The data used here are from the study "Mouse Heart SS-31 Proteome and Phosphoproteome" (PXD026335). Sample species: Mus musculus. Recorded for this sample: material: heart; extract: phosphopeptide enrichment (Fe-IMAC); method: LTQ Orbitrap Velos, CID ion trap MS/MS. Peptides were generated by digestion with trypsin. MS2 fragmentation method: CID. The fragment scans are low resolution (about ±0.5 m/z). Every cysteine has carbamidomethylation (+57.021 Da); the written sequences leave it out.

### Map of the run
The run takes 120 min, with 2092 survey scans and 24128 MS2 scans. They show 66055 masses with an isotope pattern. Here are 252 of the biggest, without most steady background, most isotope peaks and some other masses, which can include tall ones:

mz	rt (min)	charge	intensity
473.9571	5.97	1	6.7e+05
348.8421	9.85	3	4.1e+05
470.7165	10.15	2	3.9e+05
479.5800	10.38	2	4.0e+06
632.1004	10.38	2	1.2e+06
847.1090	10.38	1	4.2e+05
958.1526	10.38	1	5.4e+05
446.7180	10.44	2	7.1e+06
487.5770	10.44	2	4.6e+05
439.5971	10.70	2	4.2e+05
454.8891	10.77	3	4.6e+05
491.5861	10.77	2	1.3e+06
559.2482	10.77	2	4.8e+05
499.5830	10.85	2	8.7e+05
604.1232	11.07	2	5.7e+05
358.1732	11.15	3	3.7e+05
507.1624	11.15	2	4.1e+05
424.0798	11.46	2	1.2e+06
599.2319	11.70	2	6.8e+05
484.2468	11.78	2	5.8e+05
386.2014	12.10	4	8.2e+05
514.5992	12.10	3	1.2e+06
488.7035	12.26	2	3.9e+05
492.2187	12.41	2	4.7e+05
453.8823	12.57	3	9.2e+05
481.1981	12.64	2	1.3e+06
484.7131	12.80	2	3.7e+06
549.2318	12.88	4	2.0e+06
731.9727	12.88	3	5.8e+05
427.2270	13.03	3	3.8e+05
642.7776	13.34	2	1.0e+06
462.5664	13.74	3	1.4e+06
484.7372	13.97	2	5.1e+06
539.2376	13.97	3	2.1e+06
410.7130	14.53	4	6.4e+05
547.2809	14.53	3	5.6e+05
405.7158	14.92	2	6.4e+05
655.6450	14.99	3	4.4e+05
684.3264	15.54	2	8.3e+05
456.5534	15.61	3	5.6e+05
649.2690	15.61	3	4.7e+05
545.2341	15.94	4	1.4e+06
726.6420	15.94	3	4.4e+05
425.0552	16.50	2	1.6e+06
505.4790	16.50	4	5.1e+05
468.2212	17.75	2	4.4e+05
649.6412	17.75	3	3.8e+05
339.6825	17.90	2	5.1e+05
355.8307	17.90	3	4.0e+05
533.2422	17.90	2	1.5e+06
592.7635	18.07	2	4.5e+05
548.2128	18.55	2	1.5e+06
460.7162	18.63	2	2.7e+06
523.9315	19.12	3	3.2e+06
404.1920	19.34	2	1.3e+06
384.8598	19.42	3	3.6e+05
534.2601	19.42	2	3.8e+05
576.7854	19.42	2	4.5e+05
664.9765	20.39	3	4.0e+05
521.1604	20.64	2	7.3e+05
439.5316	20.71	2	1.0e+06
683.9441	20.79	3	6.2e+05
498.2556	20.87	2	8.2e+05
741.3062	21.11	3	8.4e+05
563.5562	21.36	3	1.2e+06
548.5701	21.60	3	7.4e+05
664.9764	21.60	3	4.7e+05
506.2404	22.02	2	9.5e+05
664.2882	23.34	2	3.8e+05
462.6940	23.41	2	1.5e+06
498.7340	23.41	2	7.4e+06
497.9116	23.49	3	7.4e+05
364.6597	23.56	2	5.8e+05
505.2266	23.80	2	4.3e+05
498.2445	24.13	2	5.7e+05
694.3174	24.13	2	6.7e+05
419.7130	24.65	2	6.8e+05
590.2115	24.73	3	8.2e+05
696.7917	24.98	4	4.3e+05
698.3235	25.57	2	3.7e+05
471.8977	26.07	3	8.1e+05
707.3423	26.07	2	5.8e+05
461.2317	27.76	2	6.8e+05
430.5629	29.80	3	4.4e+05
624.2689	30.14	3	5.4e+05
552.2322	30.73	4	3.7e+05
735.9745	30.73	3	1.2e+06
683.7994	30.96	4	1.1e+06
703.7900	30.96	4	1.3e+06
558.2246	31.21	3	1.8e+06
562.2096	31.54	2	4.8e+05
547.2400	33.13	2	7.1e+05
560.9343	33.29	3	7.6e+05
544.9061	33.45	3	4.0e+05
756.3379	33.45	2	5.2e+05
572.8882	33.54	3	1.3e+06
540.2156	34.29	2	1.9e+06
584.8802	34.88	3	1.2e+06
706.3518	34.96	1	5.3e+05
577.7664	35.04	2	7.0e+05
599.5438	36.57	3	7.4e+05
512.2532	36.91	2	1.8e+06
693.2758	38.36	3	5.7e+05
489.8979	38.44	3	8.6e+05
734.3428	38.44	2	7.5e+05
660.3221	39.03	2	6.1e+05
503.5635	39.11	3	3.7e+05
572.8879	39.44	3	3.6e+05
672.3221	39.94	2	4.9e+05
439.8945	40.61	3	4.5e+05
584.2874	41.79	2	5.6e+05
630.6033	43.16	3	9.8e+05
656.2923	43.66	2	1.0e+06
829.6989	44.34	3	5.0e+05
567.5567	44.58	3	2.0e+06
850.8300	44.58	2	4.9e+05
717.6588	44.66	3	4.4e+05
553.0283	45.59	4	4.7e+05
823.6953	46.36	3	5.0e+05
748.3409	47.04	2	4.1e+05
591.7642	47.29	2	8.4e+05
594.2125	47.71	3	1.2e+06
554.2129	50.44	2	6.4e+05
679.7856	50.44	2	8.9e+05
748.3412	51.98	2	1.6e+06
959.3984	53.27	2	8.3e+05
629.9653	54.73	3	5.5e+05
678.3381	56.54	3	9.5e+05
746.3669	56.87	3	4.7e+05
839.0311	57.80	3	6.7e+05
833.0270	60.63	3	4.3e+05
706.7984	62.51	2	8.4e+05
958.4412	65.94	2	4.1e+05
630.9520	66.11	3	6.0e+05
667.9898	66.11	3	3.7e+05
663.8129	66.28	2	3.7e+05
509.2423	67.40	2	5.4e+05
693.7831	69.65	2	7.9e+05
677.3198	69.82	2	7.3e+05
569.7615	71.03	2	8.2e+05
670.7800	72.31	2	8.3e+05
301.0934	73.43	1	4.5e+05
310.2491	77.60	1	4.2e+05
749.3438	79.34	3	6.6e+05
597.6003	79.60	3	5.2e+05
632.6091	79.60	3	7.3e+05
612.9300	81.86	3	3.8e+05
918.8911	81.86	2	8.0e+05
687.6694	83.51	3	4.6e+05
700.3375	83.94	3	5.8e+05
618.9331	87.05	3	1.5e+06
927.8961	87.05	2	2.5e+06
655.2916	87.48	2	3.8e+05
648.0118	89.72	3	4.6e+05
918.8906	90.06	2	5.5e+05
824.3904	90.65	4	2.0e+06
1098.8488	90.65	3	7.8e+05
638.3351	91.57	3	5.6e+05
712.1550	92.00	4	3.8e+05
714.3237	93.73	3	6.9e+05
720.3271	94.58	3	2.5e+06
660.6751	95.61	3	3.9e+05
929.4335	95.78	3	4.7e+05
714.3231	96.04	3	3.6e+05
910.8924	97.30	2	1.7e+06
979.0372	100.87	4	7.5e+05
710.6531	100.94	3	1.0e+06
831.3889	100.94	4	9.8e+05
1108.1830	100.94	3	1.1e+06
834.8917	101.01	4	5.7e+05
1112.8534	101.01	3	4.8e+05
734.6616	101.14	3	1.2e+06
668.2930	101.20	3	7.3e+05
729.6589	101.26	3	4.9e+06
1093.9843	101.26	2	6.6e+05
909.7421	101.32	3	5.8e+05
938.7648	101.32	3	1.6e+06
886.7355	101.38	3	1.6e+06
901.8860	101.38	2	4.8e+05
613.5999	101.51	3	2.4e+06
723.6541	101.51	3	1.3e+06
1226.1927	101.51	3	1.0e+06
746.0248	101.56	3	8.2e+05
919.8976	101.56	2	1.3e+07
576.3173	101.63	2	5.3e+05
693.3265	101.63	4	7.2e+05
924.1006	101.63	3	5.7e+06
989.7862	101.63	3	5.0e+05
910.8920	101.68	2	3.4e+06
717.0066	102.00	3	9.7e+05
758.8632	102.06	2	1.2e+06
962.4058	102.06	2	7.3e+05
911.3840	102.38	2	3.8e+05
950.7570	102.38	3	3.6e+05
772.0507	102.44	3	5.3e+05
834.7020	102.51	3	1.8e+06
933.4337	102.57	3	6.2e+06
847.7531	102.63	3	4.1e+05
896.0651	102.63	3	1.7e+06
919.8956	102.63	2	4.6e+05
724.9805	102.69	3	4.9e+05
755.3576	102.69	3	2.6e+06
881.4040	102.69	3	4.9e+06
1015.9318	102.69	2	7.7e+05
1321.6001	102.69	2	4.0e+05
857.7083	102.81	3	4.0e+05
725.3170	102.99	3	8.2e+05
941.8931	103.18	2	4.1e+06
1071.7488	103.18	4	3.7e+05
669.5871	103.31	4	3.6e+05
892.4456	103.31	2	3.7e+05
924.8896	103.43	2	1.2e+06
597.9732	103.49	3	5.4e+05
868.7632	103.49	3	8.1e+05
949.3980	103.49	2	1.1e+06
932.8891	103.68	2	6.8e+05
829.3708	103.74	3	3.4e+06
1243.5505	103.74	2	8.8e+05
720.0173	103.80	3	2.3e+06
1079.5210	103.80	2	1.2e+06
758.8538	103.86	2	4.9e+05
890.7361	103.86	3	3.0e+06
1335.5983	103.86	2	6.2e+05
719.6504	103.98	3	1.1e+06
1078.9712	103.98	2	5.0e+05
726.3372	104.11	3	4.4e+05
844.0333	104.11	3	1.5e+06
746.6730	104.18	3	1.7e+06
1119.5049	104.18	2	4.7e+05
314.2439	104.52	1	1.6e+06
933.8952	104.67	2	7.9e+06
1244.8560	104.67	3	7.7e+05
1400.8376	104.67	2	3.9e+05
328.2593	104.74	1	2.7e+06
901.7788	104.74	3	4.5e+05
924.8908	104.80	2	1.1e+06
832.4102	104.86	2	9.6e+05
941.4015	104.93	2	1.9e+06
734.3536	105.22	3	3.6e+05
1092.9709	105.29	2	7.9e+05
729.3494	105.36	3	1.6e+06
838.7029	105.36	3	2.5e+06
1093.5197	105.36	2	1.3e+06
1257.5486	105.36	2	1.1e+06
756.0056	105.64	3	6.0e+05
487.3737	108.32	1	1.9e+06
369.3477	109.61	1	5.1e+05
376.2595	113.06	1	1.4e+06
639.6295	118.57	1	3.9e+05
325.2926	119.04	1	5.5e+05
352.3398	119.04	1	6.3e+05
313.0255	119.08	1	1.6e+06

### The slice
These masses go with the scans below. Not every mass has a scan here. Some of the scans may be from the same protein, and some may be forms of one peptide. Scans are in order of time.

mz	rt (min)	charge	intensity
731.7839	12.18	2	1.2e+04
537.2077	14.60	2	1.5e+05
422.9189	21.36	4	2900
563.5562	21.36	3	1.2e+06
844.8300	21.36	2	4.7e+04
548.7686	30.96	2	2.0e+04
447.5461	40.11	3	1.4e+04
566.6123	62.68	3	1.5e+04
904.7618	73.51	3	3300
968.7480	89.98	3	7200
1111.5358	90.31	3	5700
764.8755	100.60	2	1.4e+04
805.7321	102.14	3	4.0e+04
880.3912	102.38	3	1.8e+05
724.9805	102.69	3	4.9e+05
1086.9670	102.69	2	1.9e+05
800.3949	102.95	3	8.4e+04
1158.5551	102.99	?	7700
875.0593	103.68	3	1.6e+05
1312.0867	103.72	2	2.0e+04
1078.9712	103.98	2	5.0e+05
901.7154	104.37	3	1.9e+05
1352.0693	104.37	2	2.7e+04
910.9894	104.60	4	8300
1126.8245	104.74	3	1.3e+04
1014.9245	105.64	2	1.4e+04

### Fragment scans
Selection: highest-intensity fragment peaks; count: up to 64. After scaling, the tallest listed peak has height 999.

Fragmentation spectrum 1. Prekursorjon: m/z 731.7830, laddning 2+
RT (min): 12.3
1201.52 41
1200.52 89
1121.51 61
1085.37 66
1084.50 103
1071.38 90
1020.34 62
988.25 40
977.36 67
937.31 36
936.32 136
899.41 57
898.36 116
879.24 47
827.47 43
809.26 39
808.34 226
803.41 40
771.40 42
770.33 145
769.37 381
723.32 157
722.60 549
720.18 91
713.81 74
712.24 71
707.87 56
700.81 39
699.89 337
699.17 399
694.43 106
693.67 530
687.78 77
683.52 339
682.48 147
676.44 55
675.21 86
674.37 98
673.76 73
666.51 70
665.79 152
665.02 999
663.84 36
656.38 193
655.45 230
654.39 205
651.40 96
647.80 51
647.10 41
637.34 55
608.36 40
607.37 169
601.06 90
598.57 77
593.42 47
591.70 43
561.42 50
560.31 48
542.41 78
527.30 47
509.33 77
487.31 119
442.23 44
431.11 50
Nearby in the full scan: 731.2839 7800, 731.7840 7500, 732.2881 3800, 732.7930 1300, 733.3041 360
Peptide call: [Formyl]-KGQGGAGAGDDEEED (moderate)
Source protein: Small ribosomal subunit protein uS4 (Rps9, Q6ZWN5), if the peptide is right
Fragment annotation: 808.34 is y7, 879.24 is y8, 936.32 is y9, 1121.51 is y12, 527.30 is b6, 655.45 is b8, 827.47 is b10, 1071.38 is b12, 1200.52 is b13, 601.06 is b13^2, 509.33 is b6-18, 637.34 is b8-18, 722.60 is p-18^2, 809.26 is y7 iso1, 937.31 is y9 iso1, 1201.52 is b13 iso1

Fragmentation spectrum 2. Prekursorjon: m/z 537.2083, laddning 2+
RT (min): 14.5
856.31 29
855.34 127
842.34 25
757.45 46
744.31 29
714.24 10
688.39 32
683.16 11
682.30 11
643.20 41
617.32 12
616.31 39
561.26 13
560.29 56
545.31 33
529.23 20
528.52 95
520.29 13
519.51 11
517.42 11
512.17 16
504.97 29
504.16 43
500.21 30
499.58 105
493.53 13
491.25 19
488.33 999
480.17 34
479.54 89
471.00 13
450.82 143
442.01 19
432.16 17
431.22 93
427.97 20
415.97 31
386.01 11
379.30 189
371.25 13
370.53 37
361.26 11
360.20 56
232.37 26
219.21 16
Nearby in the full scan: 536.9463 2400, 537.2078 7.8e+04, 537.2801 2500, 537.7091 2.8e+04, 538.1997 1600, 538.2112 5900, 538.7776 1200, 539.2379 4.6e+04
Peptide call: SMS[Phospho]QEAQRG (very strong)
Source protein: Telethonin (Tcap, O70548)
Fragment annotation: 360.20 is y3, 431.22 is y4, 560.29 is y5, 688.39 is y6, 855.34 is y7, 643.20 is b5, 714.24 is b6, 842.34 is b7, 499.58 is b8^2, 757.45 is y7-98, 379.30 is y7-98^2, 545.31 is b5-98, 616.31 is b6-98, 744.31 is b7-98, 450.82 is b8-98^2, 488.33 is p-98^2, 528.52 is p-18^2, 361.26 is y3 iso1, 432.16 is y4 iso1, 561.26 is y5 iso1, 617.32 is b6-98 iso1, 856.31 is y7 iso1

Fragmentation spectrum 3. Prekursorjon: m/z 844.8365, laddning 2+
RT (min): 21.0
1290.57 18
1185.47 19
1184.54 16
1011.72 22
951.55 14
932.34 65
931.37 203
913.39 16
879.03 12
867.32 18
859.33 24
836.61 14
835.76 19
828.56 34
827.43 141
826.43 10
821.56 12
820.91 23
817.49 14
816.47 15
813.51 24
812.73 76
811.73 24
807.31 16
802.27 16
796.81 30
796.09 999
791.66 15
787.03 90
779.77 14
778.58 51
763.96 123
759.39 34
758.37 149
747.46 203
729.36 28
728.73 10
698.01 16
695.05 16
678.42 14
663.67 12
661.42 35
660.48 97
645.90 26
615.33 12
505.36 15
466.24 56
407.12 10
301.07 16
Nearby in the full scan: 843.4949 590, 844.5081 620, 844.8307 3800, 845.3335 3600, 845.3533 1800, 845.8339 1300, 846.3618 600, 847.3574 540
Peptide call: YHGHSM[Oxidation]SDPGVS[Phospho]YR (strong)
Source protein: Pyruvate dehydrogenase E1 component subunit alpha, somatic form, mitochondrial (Pdha1, P35486)
Fragment annotation: 758.37 is y6, 729.36 is b6, 931.37 is b8, 466.24 is b8^2, 660.48 is y6-98, 1290.57 is y12-98, 645.90 is y12-98^2, 796.09 is p-98^2, 759.39 is y6 iso1, 932.34 is b8 iso1

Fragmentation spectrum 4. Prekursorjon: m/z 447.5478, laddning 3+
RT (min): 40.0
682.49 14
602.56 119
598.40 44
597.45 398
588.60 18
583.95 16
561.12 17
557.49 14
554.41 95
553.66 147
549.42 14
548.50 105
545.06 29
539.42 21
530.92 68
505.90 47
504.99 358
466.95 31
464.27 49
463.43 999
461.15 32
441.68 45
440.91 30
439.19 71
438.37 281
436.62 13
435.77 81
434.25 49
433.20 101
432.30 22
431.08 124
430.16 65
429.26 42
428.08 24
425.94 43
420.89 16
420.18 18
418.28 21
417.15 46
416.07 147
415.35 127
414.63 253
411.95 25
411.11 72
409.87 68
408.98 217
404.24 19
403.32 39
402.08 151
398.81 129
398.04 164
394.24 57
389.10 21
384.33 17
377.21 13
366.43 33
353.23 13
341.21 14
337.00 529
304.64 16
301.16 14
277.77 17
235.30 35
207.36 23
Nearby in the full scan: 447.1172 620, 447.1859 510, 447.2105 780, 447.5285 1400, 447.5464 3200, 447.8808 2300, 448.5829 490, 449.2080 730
Peptide call: FST[Phospho]PPGEKLER (very strong)
Source protein: Isoform 3 of Titin (Ttn, A2ASS6-3) (or a close relative)
Fragment annotation: 414.63 is y7^2, 463.43 is y8^2, 553.66 is y9^2, 597.45 is y10^2, 416.07 is b3, 504.99 is y9-98^2, 548.50 is y10-98^2, 398.04 is b3-18

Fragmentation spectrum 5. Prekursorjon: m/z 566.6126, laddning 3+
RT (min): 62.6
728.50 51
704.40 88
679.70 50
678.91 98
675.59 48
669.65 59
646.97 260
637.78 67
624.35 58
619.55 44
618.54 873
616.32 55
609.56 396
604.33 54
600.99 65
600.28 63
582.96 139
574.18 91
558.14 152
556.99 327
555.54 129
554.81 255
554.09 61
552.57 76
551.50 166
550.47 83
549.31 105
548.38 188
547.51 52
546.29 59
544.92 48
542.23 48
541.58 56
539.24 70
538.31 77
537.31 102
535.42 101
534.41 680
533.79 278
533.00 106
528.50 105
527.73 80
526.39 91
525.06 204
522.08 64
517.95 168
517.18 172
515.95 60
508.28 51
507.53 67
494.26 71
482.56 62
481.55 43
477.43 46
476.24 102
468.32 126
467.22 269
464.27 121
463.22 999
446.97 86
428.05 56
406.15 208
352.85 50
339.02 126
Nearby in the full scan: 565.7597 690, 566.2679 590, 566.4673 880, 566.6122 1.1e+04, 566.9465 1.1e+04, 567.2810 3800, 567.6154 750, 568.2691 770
Peptide call: SSS[Phospho]PGKLLGSGLAGGSSR (moderate) / SS[Phospho]SPGKLLGSGLAGGSSR (very weak) / S[Phospho]SSPGKLLGSGLAGGSSR (very weak)
Source protein: CLIP-associating protein 1 (Clasp1, A0A087WNW8)
Fragment annotation, assuming the first: 406.15 is y4, 463.22 is y5, 704.40 is y8, 678.91 is y15^2, 526.39 is b11^2, 582.96 is b12^2, 618.54 is b13^2, 646.97 is b14^2, 517.18 is y6-17 or b11-18^2, 464.27 is y5 iso1

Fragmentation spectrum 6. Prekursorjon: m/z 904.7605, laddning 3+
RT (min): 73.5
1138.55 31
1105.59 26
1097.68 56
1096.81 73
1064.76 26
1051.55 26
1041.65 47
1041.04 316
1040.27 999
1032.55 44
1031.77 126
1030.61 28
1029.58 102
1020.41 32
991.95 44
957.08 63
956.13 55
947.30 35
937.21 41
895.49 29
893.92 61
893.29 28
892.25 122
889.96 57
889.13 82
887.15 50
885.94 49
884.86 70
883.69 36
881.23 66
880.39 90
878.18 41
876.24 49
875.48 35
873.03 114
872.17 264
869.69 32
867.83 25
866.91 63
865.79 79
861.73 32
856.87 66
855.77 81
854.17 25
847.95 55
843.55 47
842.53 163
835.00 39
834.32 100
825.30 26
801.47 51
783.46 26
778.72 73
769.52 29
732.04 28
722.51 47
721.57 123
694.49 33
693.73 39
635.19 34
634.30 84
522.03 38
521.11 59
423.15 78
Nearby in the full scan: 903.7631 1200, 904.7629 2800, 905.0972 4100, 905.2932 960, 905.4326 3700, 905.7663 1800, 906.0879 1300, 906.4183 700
Peptide call: [Gln->pyro-Glu]-QNS[Phospho]QLPAQVQNGPSQEELEIQRR (strong)
Source protein: Protein enabled homolog (Enah, Q03173)
Fragment annotation: 721.57 is y12^2, 842.53 is y14^2, 892.25 is y15^2, 956.13 is y16^2, 1040.27 is y18^2, 1096.81 is y19^2, 521.11 is b4, 634.30 is b5, 1029.58 is b9, 423.15 is b4-98, 872.17 is p-98^3, 635.19 is b5 iso1, 1030.61 is b9 iso1

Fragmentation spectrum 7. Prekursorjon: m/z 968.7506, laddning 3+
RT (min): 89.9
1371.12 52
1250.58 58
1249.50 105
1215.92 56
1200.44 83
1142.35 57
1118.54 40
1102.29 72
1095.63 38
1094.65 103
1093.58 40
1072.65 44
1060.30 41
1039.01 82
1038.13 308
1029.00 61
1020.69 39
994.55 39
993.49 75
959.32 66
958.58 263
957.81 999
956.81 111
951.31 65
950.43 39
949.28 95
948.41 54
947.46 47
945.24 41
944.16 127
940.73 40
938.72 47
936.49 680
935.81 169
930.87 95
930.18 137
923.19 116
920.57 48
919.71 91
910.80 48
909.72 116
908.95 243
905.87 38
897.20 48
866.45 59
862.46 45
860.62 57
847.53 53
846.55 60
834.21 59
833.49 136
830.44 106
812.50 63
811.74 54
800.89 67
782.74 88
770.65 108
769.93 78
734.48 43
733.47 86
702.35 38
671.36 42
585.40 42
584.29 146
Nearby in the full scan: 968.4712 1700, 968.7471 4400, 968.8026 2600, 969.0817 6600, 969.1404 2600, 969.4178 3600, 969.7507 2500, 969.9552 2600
Peptide call: ATGDEDLQTENS[Phospho]PDQETFLEESLQK (strong) / ATGDEDLQT[Phospho]ENSPDQETFLEESLQK (very weak)
Source protein: Isoform 3 of Titin (Ttn, A2ASS6-3)
Fragment annotation, assuming the first: 733.47 is y6, 846.55 is y7, 993.49 is y8, 1094.65 is y9, 782.74 is y13^2, 923.19 is y15^2, 1038.13 is y17^2, 702.35 is b7, 830.44 is b8, 956.81 is b17^2, 938.72 is y16-98^2, 812.50 is b8-18, 936.49 is p-98^3, 734.48 is y6 iso1, 994.55 is y8 iso1, 1095.63 is y9 iso1

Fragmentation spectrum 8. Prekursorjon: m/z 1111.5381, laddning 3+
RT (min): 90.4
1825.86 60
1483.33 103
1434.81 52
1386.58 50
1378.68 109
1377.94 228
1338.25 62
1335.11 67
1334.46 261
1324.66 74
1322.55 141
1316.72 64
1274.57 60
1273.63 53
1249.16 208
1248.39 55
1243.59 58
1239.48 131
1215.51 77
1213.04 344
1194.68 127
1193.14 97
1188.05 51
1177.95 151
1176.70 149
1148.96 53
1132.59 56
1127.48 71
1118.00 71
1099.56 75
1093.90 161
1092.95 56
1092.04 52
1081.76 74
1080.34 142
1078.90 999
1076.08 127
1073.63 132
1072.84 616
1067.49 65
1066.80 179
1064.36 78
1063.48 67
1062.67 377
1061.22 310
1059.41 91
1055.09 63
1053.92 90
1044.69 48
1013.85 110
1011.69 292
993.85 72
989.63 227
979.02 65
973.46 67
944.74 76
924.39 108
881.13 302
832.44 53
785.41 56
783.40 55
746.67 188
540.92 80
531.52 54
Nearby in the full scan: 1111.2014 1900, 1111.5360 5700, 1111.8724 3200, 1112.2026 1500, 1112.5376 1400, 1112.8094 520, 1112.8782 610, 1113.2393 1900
Peptide call: MMSKAALLGSEDPAAEEPVPEVVPVQVET[Phospho]TK (very weak) / MMSKAALLGSEDPAAEEPVPEVVPVQVETT[Phospho]K (very weak)
Source protein: Bromodomain-containing protein 9 (Brd9, Q3UQU0), if the peptide is right
Fragment annotation, assuming the first: 785.41 is y6, 1080.34 is y9, 540.92 is y9^2, 1215.51 is y22^2, 1176.70 is b23^2, 1274.57 is b25^2, 1081.76 is y10-98, 1483.33 is y28-18^2, 973.46 is b10-17, 1118.00 is b22-18^2, 1078.90 is p-98^3

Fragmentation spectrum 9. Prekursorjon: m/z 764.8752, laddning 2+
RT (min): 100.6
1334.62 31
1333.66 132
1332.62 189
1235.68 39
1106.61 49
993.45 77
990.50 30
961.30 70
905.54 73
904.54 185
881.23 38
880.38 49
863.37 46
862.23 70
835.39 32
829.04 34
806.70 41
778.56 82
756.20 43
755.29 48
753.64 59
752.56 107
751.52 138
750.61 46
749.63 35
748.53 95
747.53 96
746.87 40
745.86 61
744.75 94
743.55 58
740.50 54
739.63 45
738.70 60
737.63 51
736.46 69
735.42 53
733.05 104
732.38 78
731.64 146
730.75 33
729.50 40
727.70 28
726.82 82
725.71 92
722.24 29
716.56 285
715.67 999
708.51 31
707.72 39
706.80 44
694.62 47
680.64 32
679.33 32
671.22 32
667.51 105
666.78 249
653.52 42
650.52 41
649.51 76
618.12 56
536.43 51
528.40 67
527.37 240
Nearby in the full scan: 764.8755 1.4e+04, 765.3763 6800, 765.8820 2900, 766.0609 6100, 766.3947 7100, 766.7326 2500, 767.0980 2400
Peptide call: VPPELLEGS[Phospho]PPWK (very strong)
Source protein: Microtubule-associated protein (Map4, A0A0G2JFH2)
Fragment annotation: 527.37 is y4, 751.52 is y6, 880.38 is y7, 993.45 is y8, 1106.61 is y9, 1235.68 is y10, 1332.62 is y11, 536.43 is b5, 649.51 is b6, 778.56 is b7, 653.52 is y6-98, 904.54 is b9-98, 666.78 is y11^2 or y12-98^2, 528.40 is y4 iso1, 650.52 is b6 iso1, 905.54 is b9-98 iso1, 1333.66 is y11 iso1

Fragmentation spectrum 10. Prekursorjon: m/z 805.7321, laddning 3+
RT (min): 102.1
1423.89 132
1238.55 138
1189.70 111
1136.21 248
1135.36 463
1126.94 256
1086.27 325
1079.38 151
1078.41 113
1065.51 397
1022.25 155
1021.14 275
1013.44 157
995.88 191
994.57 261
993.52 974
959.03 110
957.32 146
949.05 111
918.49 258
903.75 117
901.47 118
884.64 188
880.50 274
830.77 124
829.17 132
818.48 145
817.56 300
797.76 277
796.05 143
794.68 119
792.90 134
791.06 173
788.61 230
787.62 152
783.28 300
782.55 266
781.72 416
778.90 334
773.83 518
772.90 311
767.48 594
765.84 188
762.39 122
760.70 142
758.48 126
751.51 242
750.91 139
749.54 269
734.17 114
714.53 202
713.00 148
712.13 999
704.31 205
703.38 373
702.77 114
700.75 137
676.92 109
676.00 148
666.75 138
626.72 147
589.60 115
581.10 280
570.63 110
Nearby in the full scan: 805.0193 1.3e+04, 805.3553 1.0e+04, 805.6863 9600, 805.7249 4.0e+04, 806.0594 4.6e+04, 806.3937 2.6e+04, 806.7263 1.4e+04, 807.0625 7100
Peptide call: RLSLS[Phospho]QDLPFLM[Oxidation]TGEQQDLK (weak) / RLS[Phospho]LSQDLPFLM[Oxidation]TGEQQDLK (weak)
Source protein: Isoform 3 of Titin (Ttn, A2ASS6-3)
Fragment annotation, assuming the first: 817.56 is y7, 918.49 is y8, 1065.51 is y9, 712.13 is y12^2, 880.50 is b7, 993.52 is b8, 676.00 is b11^2, 749.54 is b12^2, 957.32 is b16^2, 1135.36 is b19^2, 901.47 is y8-17, 570.63 is b10-98^2, 750.91 is b13-98^2, 791.06 is b13-18^2, 1086.27 is b19-98^2, 1021.14 is b17^2 or y17-18^2, 772.90 is p-98^3, 818.48 is y7 iso1, 994.57 is b8 iso1

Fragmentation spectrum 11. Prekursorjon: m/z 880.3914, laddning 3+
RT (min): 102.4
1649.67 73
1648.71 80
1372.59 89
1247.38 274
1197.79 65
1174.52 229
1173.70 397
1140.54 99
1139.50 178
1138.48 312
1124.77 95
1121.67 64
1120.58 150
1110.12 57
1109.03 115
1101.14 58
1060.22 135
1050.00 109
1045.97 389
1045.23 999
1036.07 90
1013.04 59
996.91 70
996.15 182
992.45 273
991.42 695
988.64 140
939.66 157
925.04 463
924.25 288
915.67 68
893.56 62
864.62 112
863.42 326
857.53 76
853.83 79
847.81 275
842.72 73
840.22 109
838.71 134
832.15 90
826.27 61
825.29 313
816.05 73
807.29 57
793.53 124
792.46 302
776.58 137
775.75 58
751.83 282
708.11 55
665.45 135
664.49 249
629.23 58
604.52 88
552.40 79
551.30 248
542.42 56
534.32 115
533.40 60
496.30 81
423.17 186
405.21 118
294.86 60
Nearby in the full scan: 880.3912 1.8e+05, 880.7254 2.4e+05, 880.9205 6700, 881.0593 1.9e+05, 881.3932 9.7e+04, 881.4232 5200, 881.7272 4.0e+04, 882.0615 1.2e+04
Peptide call: [Gln->pyro-Glu]-QAQRGSS[Phospho]NVFSM[Oxidation]FEQAQIQEFK (weak) / [Gln->pyro-Glu]-QAQRGS[Phospho]SNVFSM[Oxidation]FEQAQIQEFK (weak) / [Gln->pyro-Glu]-QAQRGSSNVFS[Phospho]M[Oxidation]FEQAQIQEFK (very weak)
Source protein: Myosin regulatory light chain 2, atrial isoform (Myl7, Q9QVP4)
Fragment annotation, assuming the first: 423.17 is y3, 551.30 is y4, 664.49 is y5, 792.46 is y6, 863.42 is y7, 1120.58 is y9, 708.11 is y11^2, 991.42 is b9, 1138.48 is b10, 1372.59 is b12, 924.25 is b16^2, 988.64 is b17^2, 1045.23 is b18^2, 1109.03 is b19^2, 1173.70 is b20^2, 1247.38 is b21^2, 405.21 is y3-18, 533.40 is y4-18, 534.32 is y4-17, 893.56 is b9-98, 604.52 is b11-18^2, 775.75 is b14-98^2, 840.22 is b15-98^2, 939.66 is b17-98^2, 996.15 is b18-98^2, 1036.07 is b18-18^2, 1060.22 is b19-98^2, 1124.77 is b20-98^2, 825.29 is y13^2 or b14^2, 1648.71 is y13 or b14, 847.81 is p-98^3, 552.40 is y4 iso1, 665.45 is y5 iso1, 793.53 is y6 iso1, 992.45 is b9 iso1, 1121.67 is y9 iso1, 1139.50 is b10 iso1

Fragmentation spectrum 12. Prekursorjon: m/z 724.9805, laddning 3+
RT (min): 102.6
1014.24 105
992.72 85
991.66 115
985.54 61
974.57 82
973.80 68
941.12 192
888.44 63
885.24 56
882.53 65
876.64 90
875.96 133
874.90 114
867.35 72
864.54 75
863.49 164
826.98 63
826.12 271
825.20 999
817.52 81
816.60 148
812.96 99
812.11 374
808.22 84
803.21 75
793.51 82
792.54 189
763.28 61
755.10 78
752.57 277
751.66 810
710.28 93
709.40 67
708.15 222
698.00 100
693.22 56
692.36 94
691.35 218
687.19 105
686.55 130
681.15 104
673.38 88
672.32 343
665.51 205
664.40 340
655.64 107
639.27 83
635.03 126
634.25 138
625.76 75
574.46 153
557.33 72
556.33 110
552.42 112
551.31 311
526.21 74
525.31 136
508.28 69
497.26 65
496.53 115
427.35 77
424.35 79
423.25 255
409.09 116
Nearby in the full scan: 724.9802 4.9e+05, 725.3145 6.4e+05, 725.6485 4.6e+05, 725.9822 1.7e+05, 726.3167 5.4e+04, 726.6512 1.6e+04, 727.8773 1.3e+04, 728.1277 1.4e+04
Peptide call: GSS[Phospho]NVFSM[Oxidation]FEQAQIQEFK (moderate) / GS[Phospho]SNVFSM[Oxidation]FEQAQIQEFK (very weak)
Source protein: Myosin regulatory light chain 2, atrial isoform (Myl7, Q9QVP4)
Fragment annotation, assuming the first: 423.25 is y3, 551.31 is y4, 664.40 is y5, 792.54 is y6, 863.49 is y7, 991.66 is y8, 496.53 is y8^2, 708.15 is y11^2, 751.66 is y12^2, 825.20 is y13^2, 525.31 is b5, 672.32 is b6, 691.35 is b12^2, 812.11 is b14^2, 875.96 is b15^2, 1014.24 is b17^2, 974.57 is y8-17, 409.09 is b4-17, 427.35 is b5-98, 508.28 is b5-17, 888.44 is b8-18, 497.26 is a5, 424.35 is y3 iso1, 552.42 is y4 iso1, 673.38 is b6 iso1, 793.51 is y6 iso1, 864.54 is y7 iso1, 992.72 is y8 iso1

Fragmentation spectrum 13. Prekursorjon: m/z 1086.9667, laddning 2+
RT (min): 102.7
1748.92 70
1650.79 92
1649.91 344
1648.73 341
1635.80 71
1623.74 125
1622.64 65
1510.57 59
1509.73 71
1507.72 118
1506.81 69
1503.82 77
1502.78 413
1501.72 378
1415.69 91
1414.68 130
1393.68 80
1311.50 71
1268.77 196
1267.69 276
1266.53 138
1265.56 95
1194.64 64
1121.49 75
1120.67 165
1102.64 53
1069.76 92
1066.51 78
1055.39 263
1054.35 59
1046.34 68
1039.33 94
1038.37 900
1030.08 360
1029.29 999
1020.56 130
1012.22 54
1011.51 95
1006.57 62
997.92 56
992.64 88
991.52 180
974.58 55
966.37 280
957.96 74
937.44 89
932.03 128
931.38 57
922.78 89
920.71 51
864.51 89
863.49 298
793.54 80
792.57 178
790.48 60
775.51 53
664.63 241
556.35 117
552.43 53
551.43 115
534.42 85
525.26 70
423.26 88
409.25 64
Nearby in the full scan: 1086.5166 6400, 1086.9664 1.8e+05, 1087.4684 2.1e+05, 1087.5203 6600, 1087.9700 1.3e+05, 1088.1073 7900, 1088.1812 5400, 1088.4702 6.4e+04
Peptide call: GSS[Phospho]NVFSM[Oxidation]FEQAQIQEFK (moderate) / GS[Phospho]SNVFSM[Oxidation]FEQAQIQEFK (very weak)
Source protein: Myosin regulatory light chain 2, atrial isoform (Myl7, Q9QVP4)
Fragment annotation, assuming the first: 423.26 is y3, 551.43 is y4, 664.63 is y5, 792.57 is y6, 863.49 is y7, 991.52 is y8, 1120.67 is y9, 1267.69 is y10, 1414.68 is y11, 1501.72 is y12, 1648.73 is y13, 525.26 is b5, 1509.73 is b13, 1622.64 is b14, 534.42 is y4-17, 775.51 is y6-17, 974.58 is y8-17, 1102.64 is y9-18, 409.25 is b4-17, 1038.37 is p-98^2, 552.43 is y4 iso1, 793.54 is y6 iso1, 864.51 is y7 iso1, 992.64 is y8 iso1, 1121.49 is y9 iso1, 1268.77 is y10 iso1, 1415.69 is y11 iso1, 1502.78 is y12 iso1, 1510.57 is b13 iso1, 1649.91 is y13 iso1

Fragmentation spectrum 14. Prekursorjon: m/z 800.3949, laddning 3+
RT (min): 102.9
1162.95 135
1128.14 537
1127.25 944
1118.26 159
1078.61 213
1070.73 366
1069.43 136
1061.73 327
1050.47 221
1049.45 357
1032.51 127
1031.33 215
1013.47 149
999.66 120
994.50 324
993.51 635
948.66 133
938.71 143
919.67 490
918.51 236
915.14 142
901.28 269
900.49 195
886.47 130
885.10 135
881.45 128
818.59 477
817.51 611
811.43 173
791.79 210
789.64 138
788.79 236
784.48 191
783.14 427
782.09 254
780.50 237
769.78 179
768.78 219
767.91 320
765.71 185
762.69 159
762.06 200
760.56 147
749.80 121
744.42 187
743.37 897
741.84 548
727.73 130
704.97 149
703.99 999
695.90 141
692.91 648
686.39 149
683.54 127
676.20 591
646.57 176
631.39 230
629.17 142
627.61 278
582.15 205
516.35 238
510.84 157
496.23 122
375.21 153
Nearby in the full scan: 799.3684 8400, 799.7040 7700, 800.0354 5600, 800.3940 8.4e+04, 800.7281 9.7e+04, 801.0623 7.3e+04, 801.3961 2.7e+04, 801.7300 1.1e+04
Peptide call: RLSLS[Phospho]QDLPFLMTGEQQDLK (weak) / RLS[Phospho]LSQDLPFLMTGEQQDLK (weak)
Source protein: Isoform 3 of Titin (Ttn, A2ASS6-3)
Fragment annotation, assuming the first: 375.21 is y3, 631.39 is y5, 817.51 is y7, 918.51 is y8, 1049.45 is y9, 582.15 is y10^2, 703.99 is y12^2, 993.51 is b8, 676.20 is b11^2, 741.84 is b12^2, 885.10 is b15^2, 1070.73 is b18^2, 1127.25 is b19^2, 783.14 is b13-18^2, 811.43 is b14-18^2, 1061.73 is b18-18^2, 1118.26 is b19-18^2, 743.37 is y6-17 or b13-98^2, 760.56 is y13^2 or y6, 767.91 is p-98^3, 994.50 is b8 iso1, 1050.47 is y9 iso1

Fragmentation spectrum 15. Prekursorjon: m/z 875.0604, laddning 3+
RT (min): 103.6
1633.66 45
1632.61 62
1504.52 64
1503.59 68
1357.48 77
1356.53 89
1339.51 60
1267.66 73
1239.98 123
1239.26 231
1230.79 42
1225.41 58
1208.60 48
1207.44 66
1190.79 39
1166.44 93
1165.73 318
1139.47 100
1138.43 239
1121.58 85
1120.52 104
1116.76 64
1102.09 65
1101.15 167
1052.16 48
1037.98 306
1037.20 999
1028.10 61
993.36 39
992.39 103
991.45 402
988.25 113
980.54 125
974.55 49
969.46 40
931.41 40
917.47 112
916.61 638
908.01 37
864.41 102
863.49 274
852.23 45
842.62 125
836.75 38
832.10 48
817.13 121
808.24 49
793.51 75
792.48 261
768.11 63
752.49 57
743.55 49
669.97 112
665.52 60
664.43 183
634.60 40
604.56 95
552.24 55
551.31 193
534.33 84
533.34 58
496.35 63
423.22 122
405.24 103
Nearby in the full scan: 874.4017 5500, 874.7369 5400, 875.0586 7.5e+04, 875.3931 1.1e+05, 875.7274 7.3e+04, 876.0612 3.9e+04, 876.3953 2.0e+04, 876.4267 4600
Peptide call: [Gln->pyro-Glu]-QAQRGSS[Phospho]NVFSMFEQAQIQEFK (weak) / [Gln->pyro-Glu]-QAQRGS[Phospho]SNVFSMFEQAQIQEFK (weak)
Source protein: Myosin regulatory light chain 2, atrial isoform (Myl7, Q9QVP4)
Fragment annotation, assuming the first: 423.22 is y3, 551.31 is y4, 664.43 is y5, 792.48 is y6, 863.49 is y7, 1267.66 is y10, 1138.43 is b10, 1225.41 is b11, 1356.53 is b12, 1503.59 is b13, 752.49 is b13^2, 1632.61 is b14, 916.61 is b16^2, 980.54 is b17^2, 1037.20 is b18^2, 1101.15 is b19^2, 1165.73 is b20^2, 1239.26 is b21^2, 405.24 is y3-18, 533.34 is y4-18, 534.33 is y4-17, 604.56 is b11-18^2, 1339.51 is b12-17, 669.97 is b12-18^2, 768.11 is b14-98^2, 832.10 is b15-98^2, 931.41 is b17-98^2, 988.25 is b18-98^2, 1028.10 is b18-18^2, 1052.16 is b19-98^2, 1116.76 is b20-98^2, 817.13 is y13^2 or b14^2, 991.45 is b9 or y8, 1120.52 is y9 or b10-18, 842.62 is p-98^3, 552.24 is y4 iso1, 665.52 is y5 iso1, 793.51 is y6 iso1, 864.41 is y7 iso1, 1139.47 is b10 iso1, 1357.48 is b12 iso1, 1504.52 is b13 iso1, 1633.66 is b14 iso1

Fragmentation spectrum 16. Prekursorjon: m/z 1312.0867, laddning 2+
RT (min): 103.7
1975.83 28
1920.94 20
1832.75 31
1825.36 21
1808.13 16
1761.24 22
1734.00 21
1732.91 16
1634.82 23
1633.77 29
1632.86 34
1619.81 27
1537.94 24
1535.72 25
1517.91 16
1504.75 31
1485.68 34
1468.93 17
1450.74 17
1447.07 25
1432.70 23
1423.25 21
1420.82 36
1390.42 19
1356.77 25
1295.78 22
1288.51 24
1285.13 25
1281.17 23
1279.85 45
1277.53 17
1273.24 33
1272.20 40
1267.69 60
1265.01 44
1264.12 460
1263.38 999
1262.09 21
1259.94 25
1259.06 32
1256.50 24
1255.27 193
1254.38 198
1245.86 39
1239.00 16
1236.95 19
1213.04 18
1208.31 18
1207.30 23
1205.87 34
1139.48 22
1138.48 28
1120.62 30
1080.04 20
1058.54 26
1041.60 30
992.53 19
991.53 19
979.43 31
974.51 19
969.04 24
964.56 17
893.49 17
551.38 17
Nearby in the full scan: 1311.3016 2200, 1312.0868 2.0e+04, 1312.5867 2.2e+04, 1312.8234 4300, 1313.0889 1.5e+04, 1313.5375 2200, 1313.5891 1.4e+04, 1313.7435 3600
Peptide call: [Gln->pyro-Glu]-QAQRGSS[Phospho]NVFSMFEQAQIQEFK (weak) / [Gln->pyro-Glu]-QAQRGS[Phospho]SNVFSMFEQAQIQEFK (weak) / [Gln->pyro-Glu]-QAQRGSSNVFS[Phospho]MFEQAQIQEFK (very weak)
Source protein: Myosin regulatory light chain 2, atrial isoform (Myl7, Q9QVP4)
Fragment annotation, assuming the first: 551.38 is y4, 1120.62 is y9, 1267.69 is y10, 1632.86 is y13, 1138.48 is b10, 893.49 is b9-98, 1734.00 is b16-98, 1263.38 is p-98^2, 1139.48 is b10 iso1, 1633.77 is y13 iso1

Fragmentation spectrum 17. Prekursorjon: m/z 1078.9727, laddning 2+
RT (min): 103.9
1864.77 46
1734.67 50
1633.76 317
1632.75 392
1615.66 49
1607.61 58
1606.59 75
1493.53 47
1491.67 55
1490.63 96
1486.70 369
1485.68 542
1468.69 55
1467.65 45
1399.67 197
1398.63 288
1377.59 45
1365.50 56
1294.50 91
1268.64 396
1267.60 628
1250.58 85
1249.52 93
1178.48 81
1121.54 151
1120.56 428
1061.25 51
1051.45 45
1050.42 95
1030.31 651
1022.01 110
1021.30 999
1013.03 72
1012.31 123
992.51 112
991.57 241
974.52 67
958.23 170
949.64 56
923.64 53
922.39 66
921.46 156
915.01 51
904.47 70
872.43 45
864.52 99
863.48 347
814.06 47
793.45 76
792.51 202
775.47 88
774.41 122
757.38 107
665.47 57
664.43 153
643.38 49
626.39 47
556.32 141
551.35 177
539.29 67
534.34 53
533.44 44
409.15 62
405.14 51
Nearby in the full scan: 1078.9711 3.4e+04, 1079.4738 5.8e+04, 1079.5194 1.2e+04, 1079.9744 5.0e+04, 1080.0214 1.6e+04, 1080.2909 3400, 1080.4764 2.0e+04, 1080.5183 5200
Peptide call: GSS[Phospho]NVFSMFEQAQIQEFK (moderate) / GS[Phospho]SNVFSMFEQAQIQEFK (very weak)
Source protein: Myosin regulatory light chain 2, atrial isoform (Myl7, Q9QVP4)
Fragment annotation, assuming the first: 551.35 is y4, 664.43 is y5, 792.51 is y6, 863.48 is y7, 991.57 is y8, 1120.56 is y9, 1267.60 is y10, 1398.63 is y11, 1485.68 is y12, 1632.75 is y13, 923.64 is y15^2, 1050.42 is y17^2, 1294.50 is b11, 1365.50 is b12, 1493.53 is b13, 1606.59 is b14, 1734.67 is b15, 405.14 is y3-18, 534.34 is y4-17, 774.41 is y6-18, 974.52 is y8-17, 1467.65 is y12-18, 1468.69 is y12-17, 1615.66 is y13-17, 958.23 is y16-98^2, 409.15 is b4-17, 872.43 is b8-18, 1030.31 is p-98^2, 665.47 is y5 iso1, 793.45 is y6 iso1, 864.52 is y7 iso1, 992.51 is y8 iso1, 1121.54 is y9 iso1, 1268.64 is y10 iso1, 1399.67 is y11 iso1, 1486.70 is y12 iso1, 1607.61 is b14 iso1, 1633.76 is y13 iso1

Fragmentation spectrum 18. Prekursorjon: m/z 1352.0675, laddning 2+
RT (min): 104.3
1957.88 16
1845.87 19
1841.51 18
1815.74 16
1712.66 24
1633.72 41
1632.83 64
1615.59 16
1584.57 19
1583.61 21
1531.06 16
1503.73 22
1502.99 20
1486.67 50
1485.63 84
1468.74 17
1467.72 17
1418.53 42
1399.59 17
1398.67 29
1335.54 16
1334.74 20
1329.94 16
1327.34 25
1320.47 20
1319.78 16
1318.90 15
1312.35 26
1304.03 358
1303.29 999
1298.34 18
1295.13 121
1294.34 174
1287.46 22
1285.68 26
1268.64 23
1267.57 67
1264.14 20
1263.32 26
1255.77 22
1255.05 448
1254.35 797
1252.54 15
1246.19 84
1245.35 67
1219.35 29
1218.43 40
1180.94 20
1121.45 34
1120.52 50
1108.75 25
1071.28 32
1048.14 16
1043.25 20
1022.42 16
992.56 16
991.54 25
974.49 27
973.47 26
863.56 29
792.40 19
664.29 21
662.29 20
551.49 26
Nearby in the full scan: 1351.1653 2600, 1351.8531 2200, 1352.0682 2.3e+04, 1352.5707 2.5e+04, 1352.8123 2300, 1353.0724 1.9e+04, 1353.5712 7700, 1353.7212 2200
Peptide call: [Gln->pyro-Glu]-QAQRGS[Phospho]S[Phospho]NVFSMFEQAQIQEFK (very strong)
Source protein: Myosin regulatory light chain 2, atrial isoform (Myl7, Q9QVP4)
Fragment annotation: 551.49 is y4, 664.29 is y5, 792.40 is y6, 863.56 is y7, 991.54 is y8, 1267.57 is y10, 1398.67 is y11, 1632.83 is y13, 1071.28 is b9, 1218.43 is b10, 1583.61 is b13, 1712.66 is b14, 974.49 is y8-17, 1287.46 is b11-18, 1418.53 is b12-18, 1043.25 is a9, 1485.63 is y12 or b13-98, 1303.29 is p-98^2, 992.56 is y8 iso1, 1219.35 is b10 iso1, 1268.64 is y10 iso1, 1399.59 is y11 iso1, 1584.57 is b13 iso1, 1633.72 is y13 iso1

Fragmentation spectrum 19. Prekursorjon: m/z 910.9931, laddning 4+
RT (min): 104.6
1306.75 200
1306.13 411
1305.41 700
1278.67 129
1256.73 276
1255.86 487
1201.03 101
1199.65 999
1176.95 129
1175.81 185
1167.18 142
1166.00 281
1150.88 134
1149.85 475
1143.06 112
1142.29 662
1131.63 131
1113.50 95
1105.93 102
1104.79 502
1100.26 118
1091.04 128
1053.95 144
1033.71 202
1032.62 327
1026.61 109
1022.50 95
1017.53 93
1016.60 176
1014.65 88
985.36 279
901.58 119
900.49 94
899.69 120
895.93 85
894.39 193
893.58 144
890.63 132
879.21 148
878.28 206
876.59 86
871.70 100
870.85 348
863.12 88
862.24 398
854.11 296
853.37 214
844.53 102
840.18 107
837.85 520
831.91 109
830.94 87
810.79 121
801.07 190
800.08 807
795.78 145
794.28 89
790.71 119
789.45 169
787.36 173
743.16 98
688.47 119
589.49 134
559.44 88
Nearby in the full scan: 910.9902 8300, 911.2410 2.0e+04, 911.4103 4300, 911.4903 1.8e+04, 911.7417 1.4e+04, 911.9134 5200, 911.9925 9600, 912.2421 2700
Peptide call: [Formyl]-HVTVIGGGLMGAGIAQVAAATGHTVVLVDQTEDILAK (very weak)
Source protein: Hydroxyacyl-coenzyme A dehydrogenase, mitochondrial (Hadh, Q61425), if the peptide is right
Fragment annotation: 559.44 is y5, 688.47 is y6, 789.45 is y7, 1032.62 is y9, 1131.63 is y10, 1026.61 is y20^2, 1175.81 is y23^2, 862.24 is b9, 830.94 is b18^2, 1100.26 is b24^2, 1149.85 is b25^2, 800.08 is b26^3, 1255.86 is b27^2, 837.85 is b27^3, 1305.41 is b28^2, 870.85 is b28^3, 1142.29 is b35^3, 844.53 is b9-18, 863.12 is b9 iso1, 1033.71 is y9 iso1

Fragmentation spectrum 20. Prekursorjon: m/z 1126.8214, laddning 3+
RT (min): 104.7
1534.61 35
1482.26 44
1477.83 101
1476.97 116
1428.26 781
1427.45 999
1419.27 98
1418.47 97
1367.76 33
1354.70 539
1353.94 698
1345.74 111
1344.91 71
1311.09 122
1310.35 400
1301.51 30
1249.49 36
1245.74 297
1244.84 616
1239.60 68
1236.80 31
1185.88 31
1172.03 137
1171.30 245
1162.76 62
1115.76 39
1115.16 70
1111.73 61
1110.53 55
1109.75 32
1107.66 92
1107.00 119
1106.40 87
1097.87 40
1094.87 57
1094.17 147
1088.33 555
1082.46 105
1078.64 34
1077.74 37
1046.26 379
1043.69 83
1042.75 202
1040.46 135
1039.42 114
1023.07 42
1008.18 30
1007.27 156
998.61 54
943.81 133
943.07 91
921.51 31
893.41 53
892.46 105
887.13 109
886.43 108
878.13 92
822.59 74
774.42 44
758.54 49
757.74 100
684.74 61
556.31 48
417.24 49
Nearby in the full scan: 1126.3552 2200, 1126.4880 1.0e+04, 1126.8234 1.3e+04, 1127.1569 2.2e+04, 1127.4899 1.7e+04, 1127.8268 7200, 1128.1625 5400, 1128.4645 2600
Peptide call: GS[Phospho]SNVFSMFEQAQ[Deamidated]IQEFKEAFSCIDQNR (very weak) / GS[Phospho]SNVFSMFEQ[Deamidated]AQIQEFKEAFSCIDQNR (very weak) / GS[Phospho]SN[Deamidated]VFSMFEQAQIQEFKEAFSCIDQNR (very weak) / GS[Phospho]SNVFSMFEQAQIQ[Deamidated]EFKEAFSCIDQNR (very weak)
Source protein: Myosin regulatory light chain 2, atrial isoform (Myl7, Q9QVP4), if the peptide is right
Fragment annotation, assuming the first: 417.24 is y3, 892.46 is y7, 1039.42 is y8, 1110.53 is y9, 1239.60 is y10, 757.74 is y12^2, 822.59 is y13^2, 886.43 is y14^2, 943.07 is y15^2, 1007.27 is y16^2, 1042.75 is y17^2, 1107.00 is y18^2, 1171.30 is y19^2, 1244.84 is y20^2, 1310.35 is y21^2, 1353.94 is y22^2, 1427.45 is y23^2, 1476.97 is y24^2, 1094.17 is p-98^3, 893.41 is y7 iso1

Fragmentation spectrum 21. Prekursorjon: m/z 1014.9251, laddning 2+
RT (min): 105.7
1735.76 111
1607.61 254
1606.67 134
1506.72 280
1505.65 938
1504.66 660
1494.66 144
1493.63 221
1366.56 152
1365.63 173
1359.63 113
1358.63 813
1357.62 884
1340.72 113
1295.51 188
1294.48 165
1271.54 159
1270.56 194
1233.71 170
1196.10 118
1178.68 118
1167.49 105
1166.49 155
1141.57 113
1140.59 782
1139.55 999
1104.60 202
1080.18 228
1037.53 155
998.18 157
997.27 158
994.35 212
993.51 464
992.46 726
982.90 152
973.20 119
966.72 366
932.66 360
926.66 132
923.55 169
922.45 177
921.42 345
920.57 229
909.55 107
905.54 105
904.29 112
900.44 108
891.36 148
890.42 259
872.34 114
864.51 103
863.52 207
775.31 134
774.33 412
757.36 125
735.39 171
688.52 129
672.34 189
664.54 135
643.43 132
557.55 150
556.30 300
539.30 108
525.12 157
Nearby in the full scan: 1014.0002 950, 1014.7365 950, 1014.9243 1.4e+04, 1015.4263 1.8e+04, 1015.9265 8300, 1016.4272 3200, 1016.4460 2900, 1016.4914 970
Peptide call: GSS[Phospho]NVFSMFEQAQIQEF (weak) / GS[Phospho]SNVFSMFEQAQIQEF (weak)
Source protein: Myosin regulatory light chain 2, atrial isoform (Myl7, Q9QVP4)
Fragment annotation, assuming the first: 735.39 is y6, 863.52 is y7, 992.46 is y8, 1139.55 is y9, 1270.56 is y10, 1357.62 is y11, 1504.66 is y12, 525.12 is b5, 672.34 is b6, 890.42 is b8, 1037.53 is b9, 1166.49 is b10, 1294.48 is b11, 1365.63 is b12, 1493.63 is b13, 1606.67 is b14, 872.34 is b8-18, 864.51 is y7 iso1, 891.36 is b8 iso1, 993.51 is y8 iso1, 1140.59 is y9 iso1, 1167.49 is b10 iso1, 1271.54 is y10 iso1, 1358.63 is y11 iso1, 1366.56 is b12 iso1, 1494.66 is b13 iso1

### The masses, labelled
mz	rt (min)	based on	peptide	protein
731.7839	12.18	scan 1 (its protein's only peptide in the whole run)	[Formyl]-KGQGGAGAGDDEEED (uncertain)	Rps9, if the peptide is right (rests on one peptide)
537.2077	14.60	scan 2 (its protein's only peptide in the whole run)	SMS[Phospho]QEAQRG	Tcap (rests on one peptide)
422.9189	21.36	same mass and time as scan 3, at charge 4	YHGHSM[Oxidation]SDPGVS[Phospho]YR	Pdha1
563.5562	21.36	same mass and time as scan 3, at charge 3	YHGHSM[Oxidation]SDPGVS[Phospho]YR	Pdha1
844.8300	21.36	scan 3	YHGHSM[Oxidation]SDPGVS[Phospho]YR	Pdha1
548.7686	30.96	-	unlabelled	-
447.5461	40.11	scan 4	FST[Phospho]PPGEKLER	Ttn (or a close relative)
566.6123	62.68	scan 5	SSS[Phospho]PGKLLGSGLAGGSSR (site uncertain)	Clasp1
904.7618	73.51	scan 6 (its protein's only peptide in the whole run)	[Gln->pyro-Glu]-QNS[Phospho]QLPAQVQNGPSQEELEIQRR	Enah (rests on one peptide)
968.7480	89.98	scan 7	ATGDEDLQTENS[Phospho]PDQETFLEESLQK (site uncertain)	Ttn
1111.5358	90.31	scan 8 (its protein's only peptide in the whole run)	MMSKAALLGSEDPAAEEPVPEVVPVQVET[Phospho]TK (only a guess)	Brd9, if the peptide is right (rests on one peptide)
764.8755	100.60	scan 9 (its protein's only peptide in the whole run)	VPPELLEGS[Phospho]PPWK	Map4 (rests on one peptide)
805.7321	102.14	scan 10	RLSLS[Phospho]QDLPFLM[Oxidation]TGEQQDLK (site uncertain)	Ttn
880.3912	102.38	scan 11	[Gln->pyro-Glu]-QAQRGSS[Phospho]NVFSM[Oxidation]FEQAQIQEFK (site uncertain)	Myl7
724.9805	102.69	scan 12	GSS[Phospho]NVFSM[Oxidation]FEQAQIQEFK (site uncertain)	Myl7
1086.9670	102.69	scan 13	GSS[Phospho]NVFSM[Oxidation]FEQAQIQEFK (site uncertain)	Myl7
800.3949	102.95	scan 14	RLSLS[Phospho]QDLPFLMTGEQQDLK (site uncertain)	Ttn
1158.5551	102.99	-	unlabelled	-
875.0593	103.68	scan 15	[Gln->pyro-Glu]-QAQRGSS[Phospho]NVFSMFEQAQIQEFK (site uncertain)	Myl7
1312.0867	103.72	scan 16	[Gln->pyro-Glu]-QAQRGSS[Phospho]NVFSMFEQAQIQEFK (site uncertain)	Myl7
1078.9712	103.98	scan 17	GSS[Phospho]NVFSMFEQAQIQEFK (site uncertain)	Myl7
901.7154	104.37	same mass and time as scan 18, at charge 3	[Gln->pyro-Glu]-QAQRGS[Phospho]S[Phospho]NVFSMFEQAQIQEFK	Myl7
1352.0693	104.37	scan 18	[Gln->pyro-Glu]-QAQRGS[Phospho]S[Phospho]NVFSMFEQAQIQEFK	Myl7
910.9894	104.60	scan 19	[Formyl]-HVTVIGGGLMGAGIAQVAAATGHTVVLVDQTEDILAK (only a guess)	Hadh, if the peptide is right
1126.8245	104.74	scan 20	GS[Phospho]SNVFSMFEQAQ[Deamidated]IQEFKEAFSCIDQNR (only a guess)	Myl7, if the peptide is right
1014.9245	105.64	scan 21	GSS[Phospho]NVFSMFEQAQIQEF (site uncertain)	Myl7

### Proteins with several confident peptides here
- Scans 4, 7, 10 and 14: 3 peptides of Isoform 3 of Titin (Ttn, A2ASS6-3). These scans cover residues 3752-3776, 4718-4737 and 5010-5020 of its 5508 residues. 1 of the peptides could also come from a close relative.
- Scans 11, 12, 13, 15, 16, 17, 18 and 21: 3 peptides of Myosin regulatory light chain 2, atrial isoform (Myl7, Q9QVP4). These scans cover residues 17-38 of its 175 residues. Scan 20 may belong here too.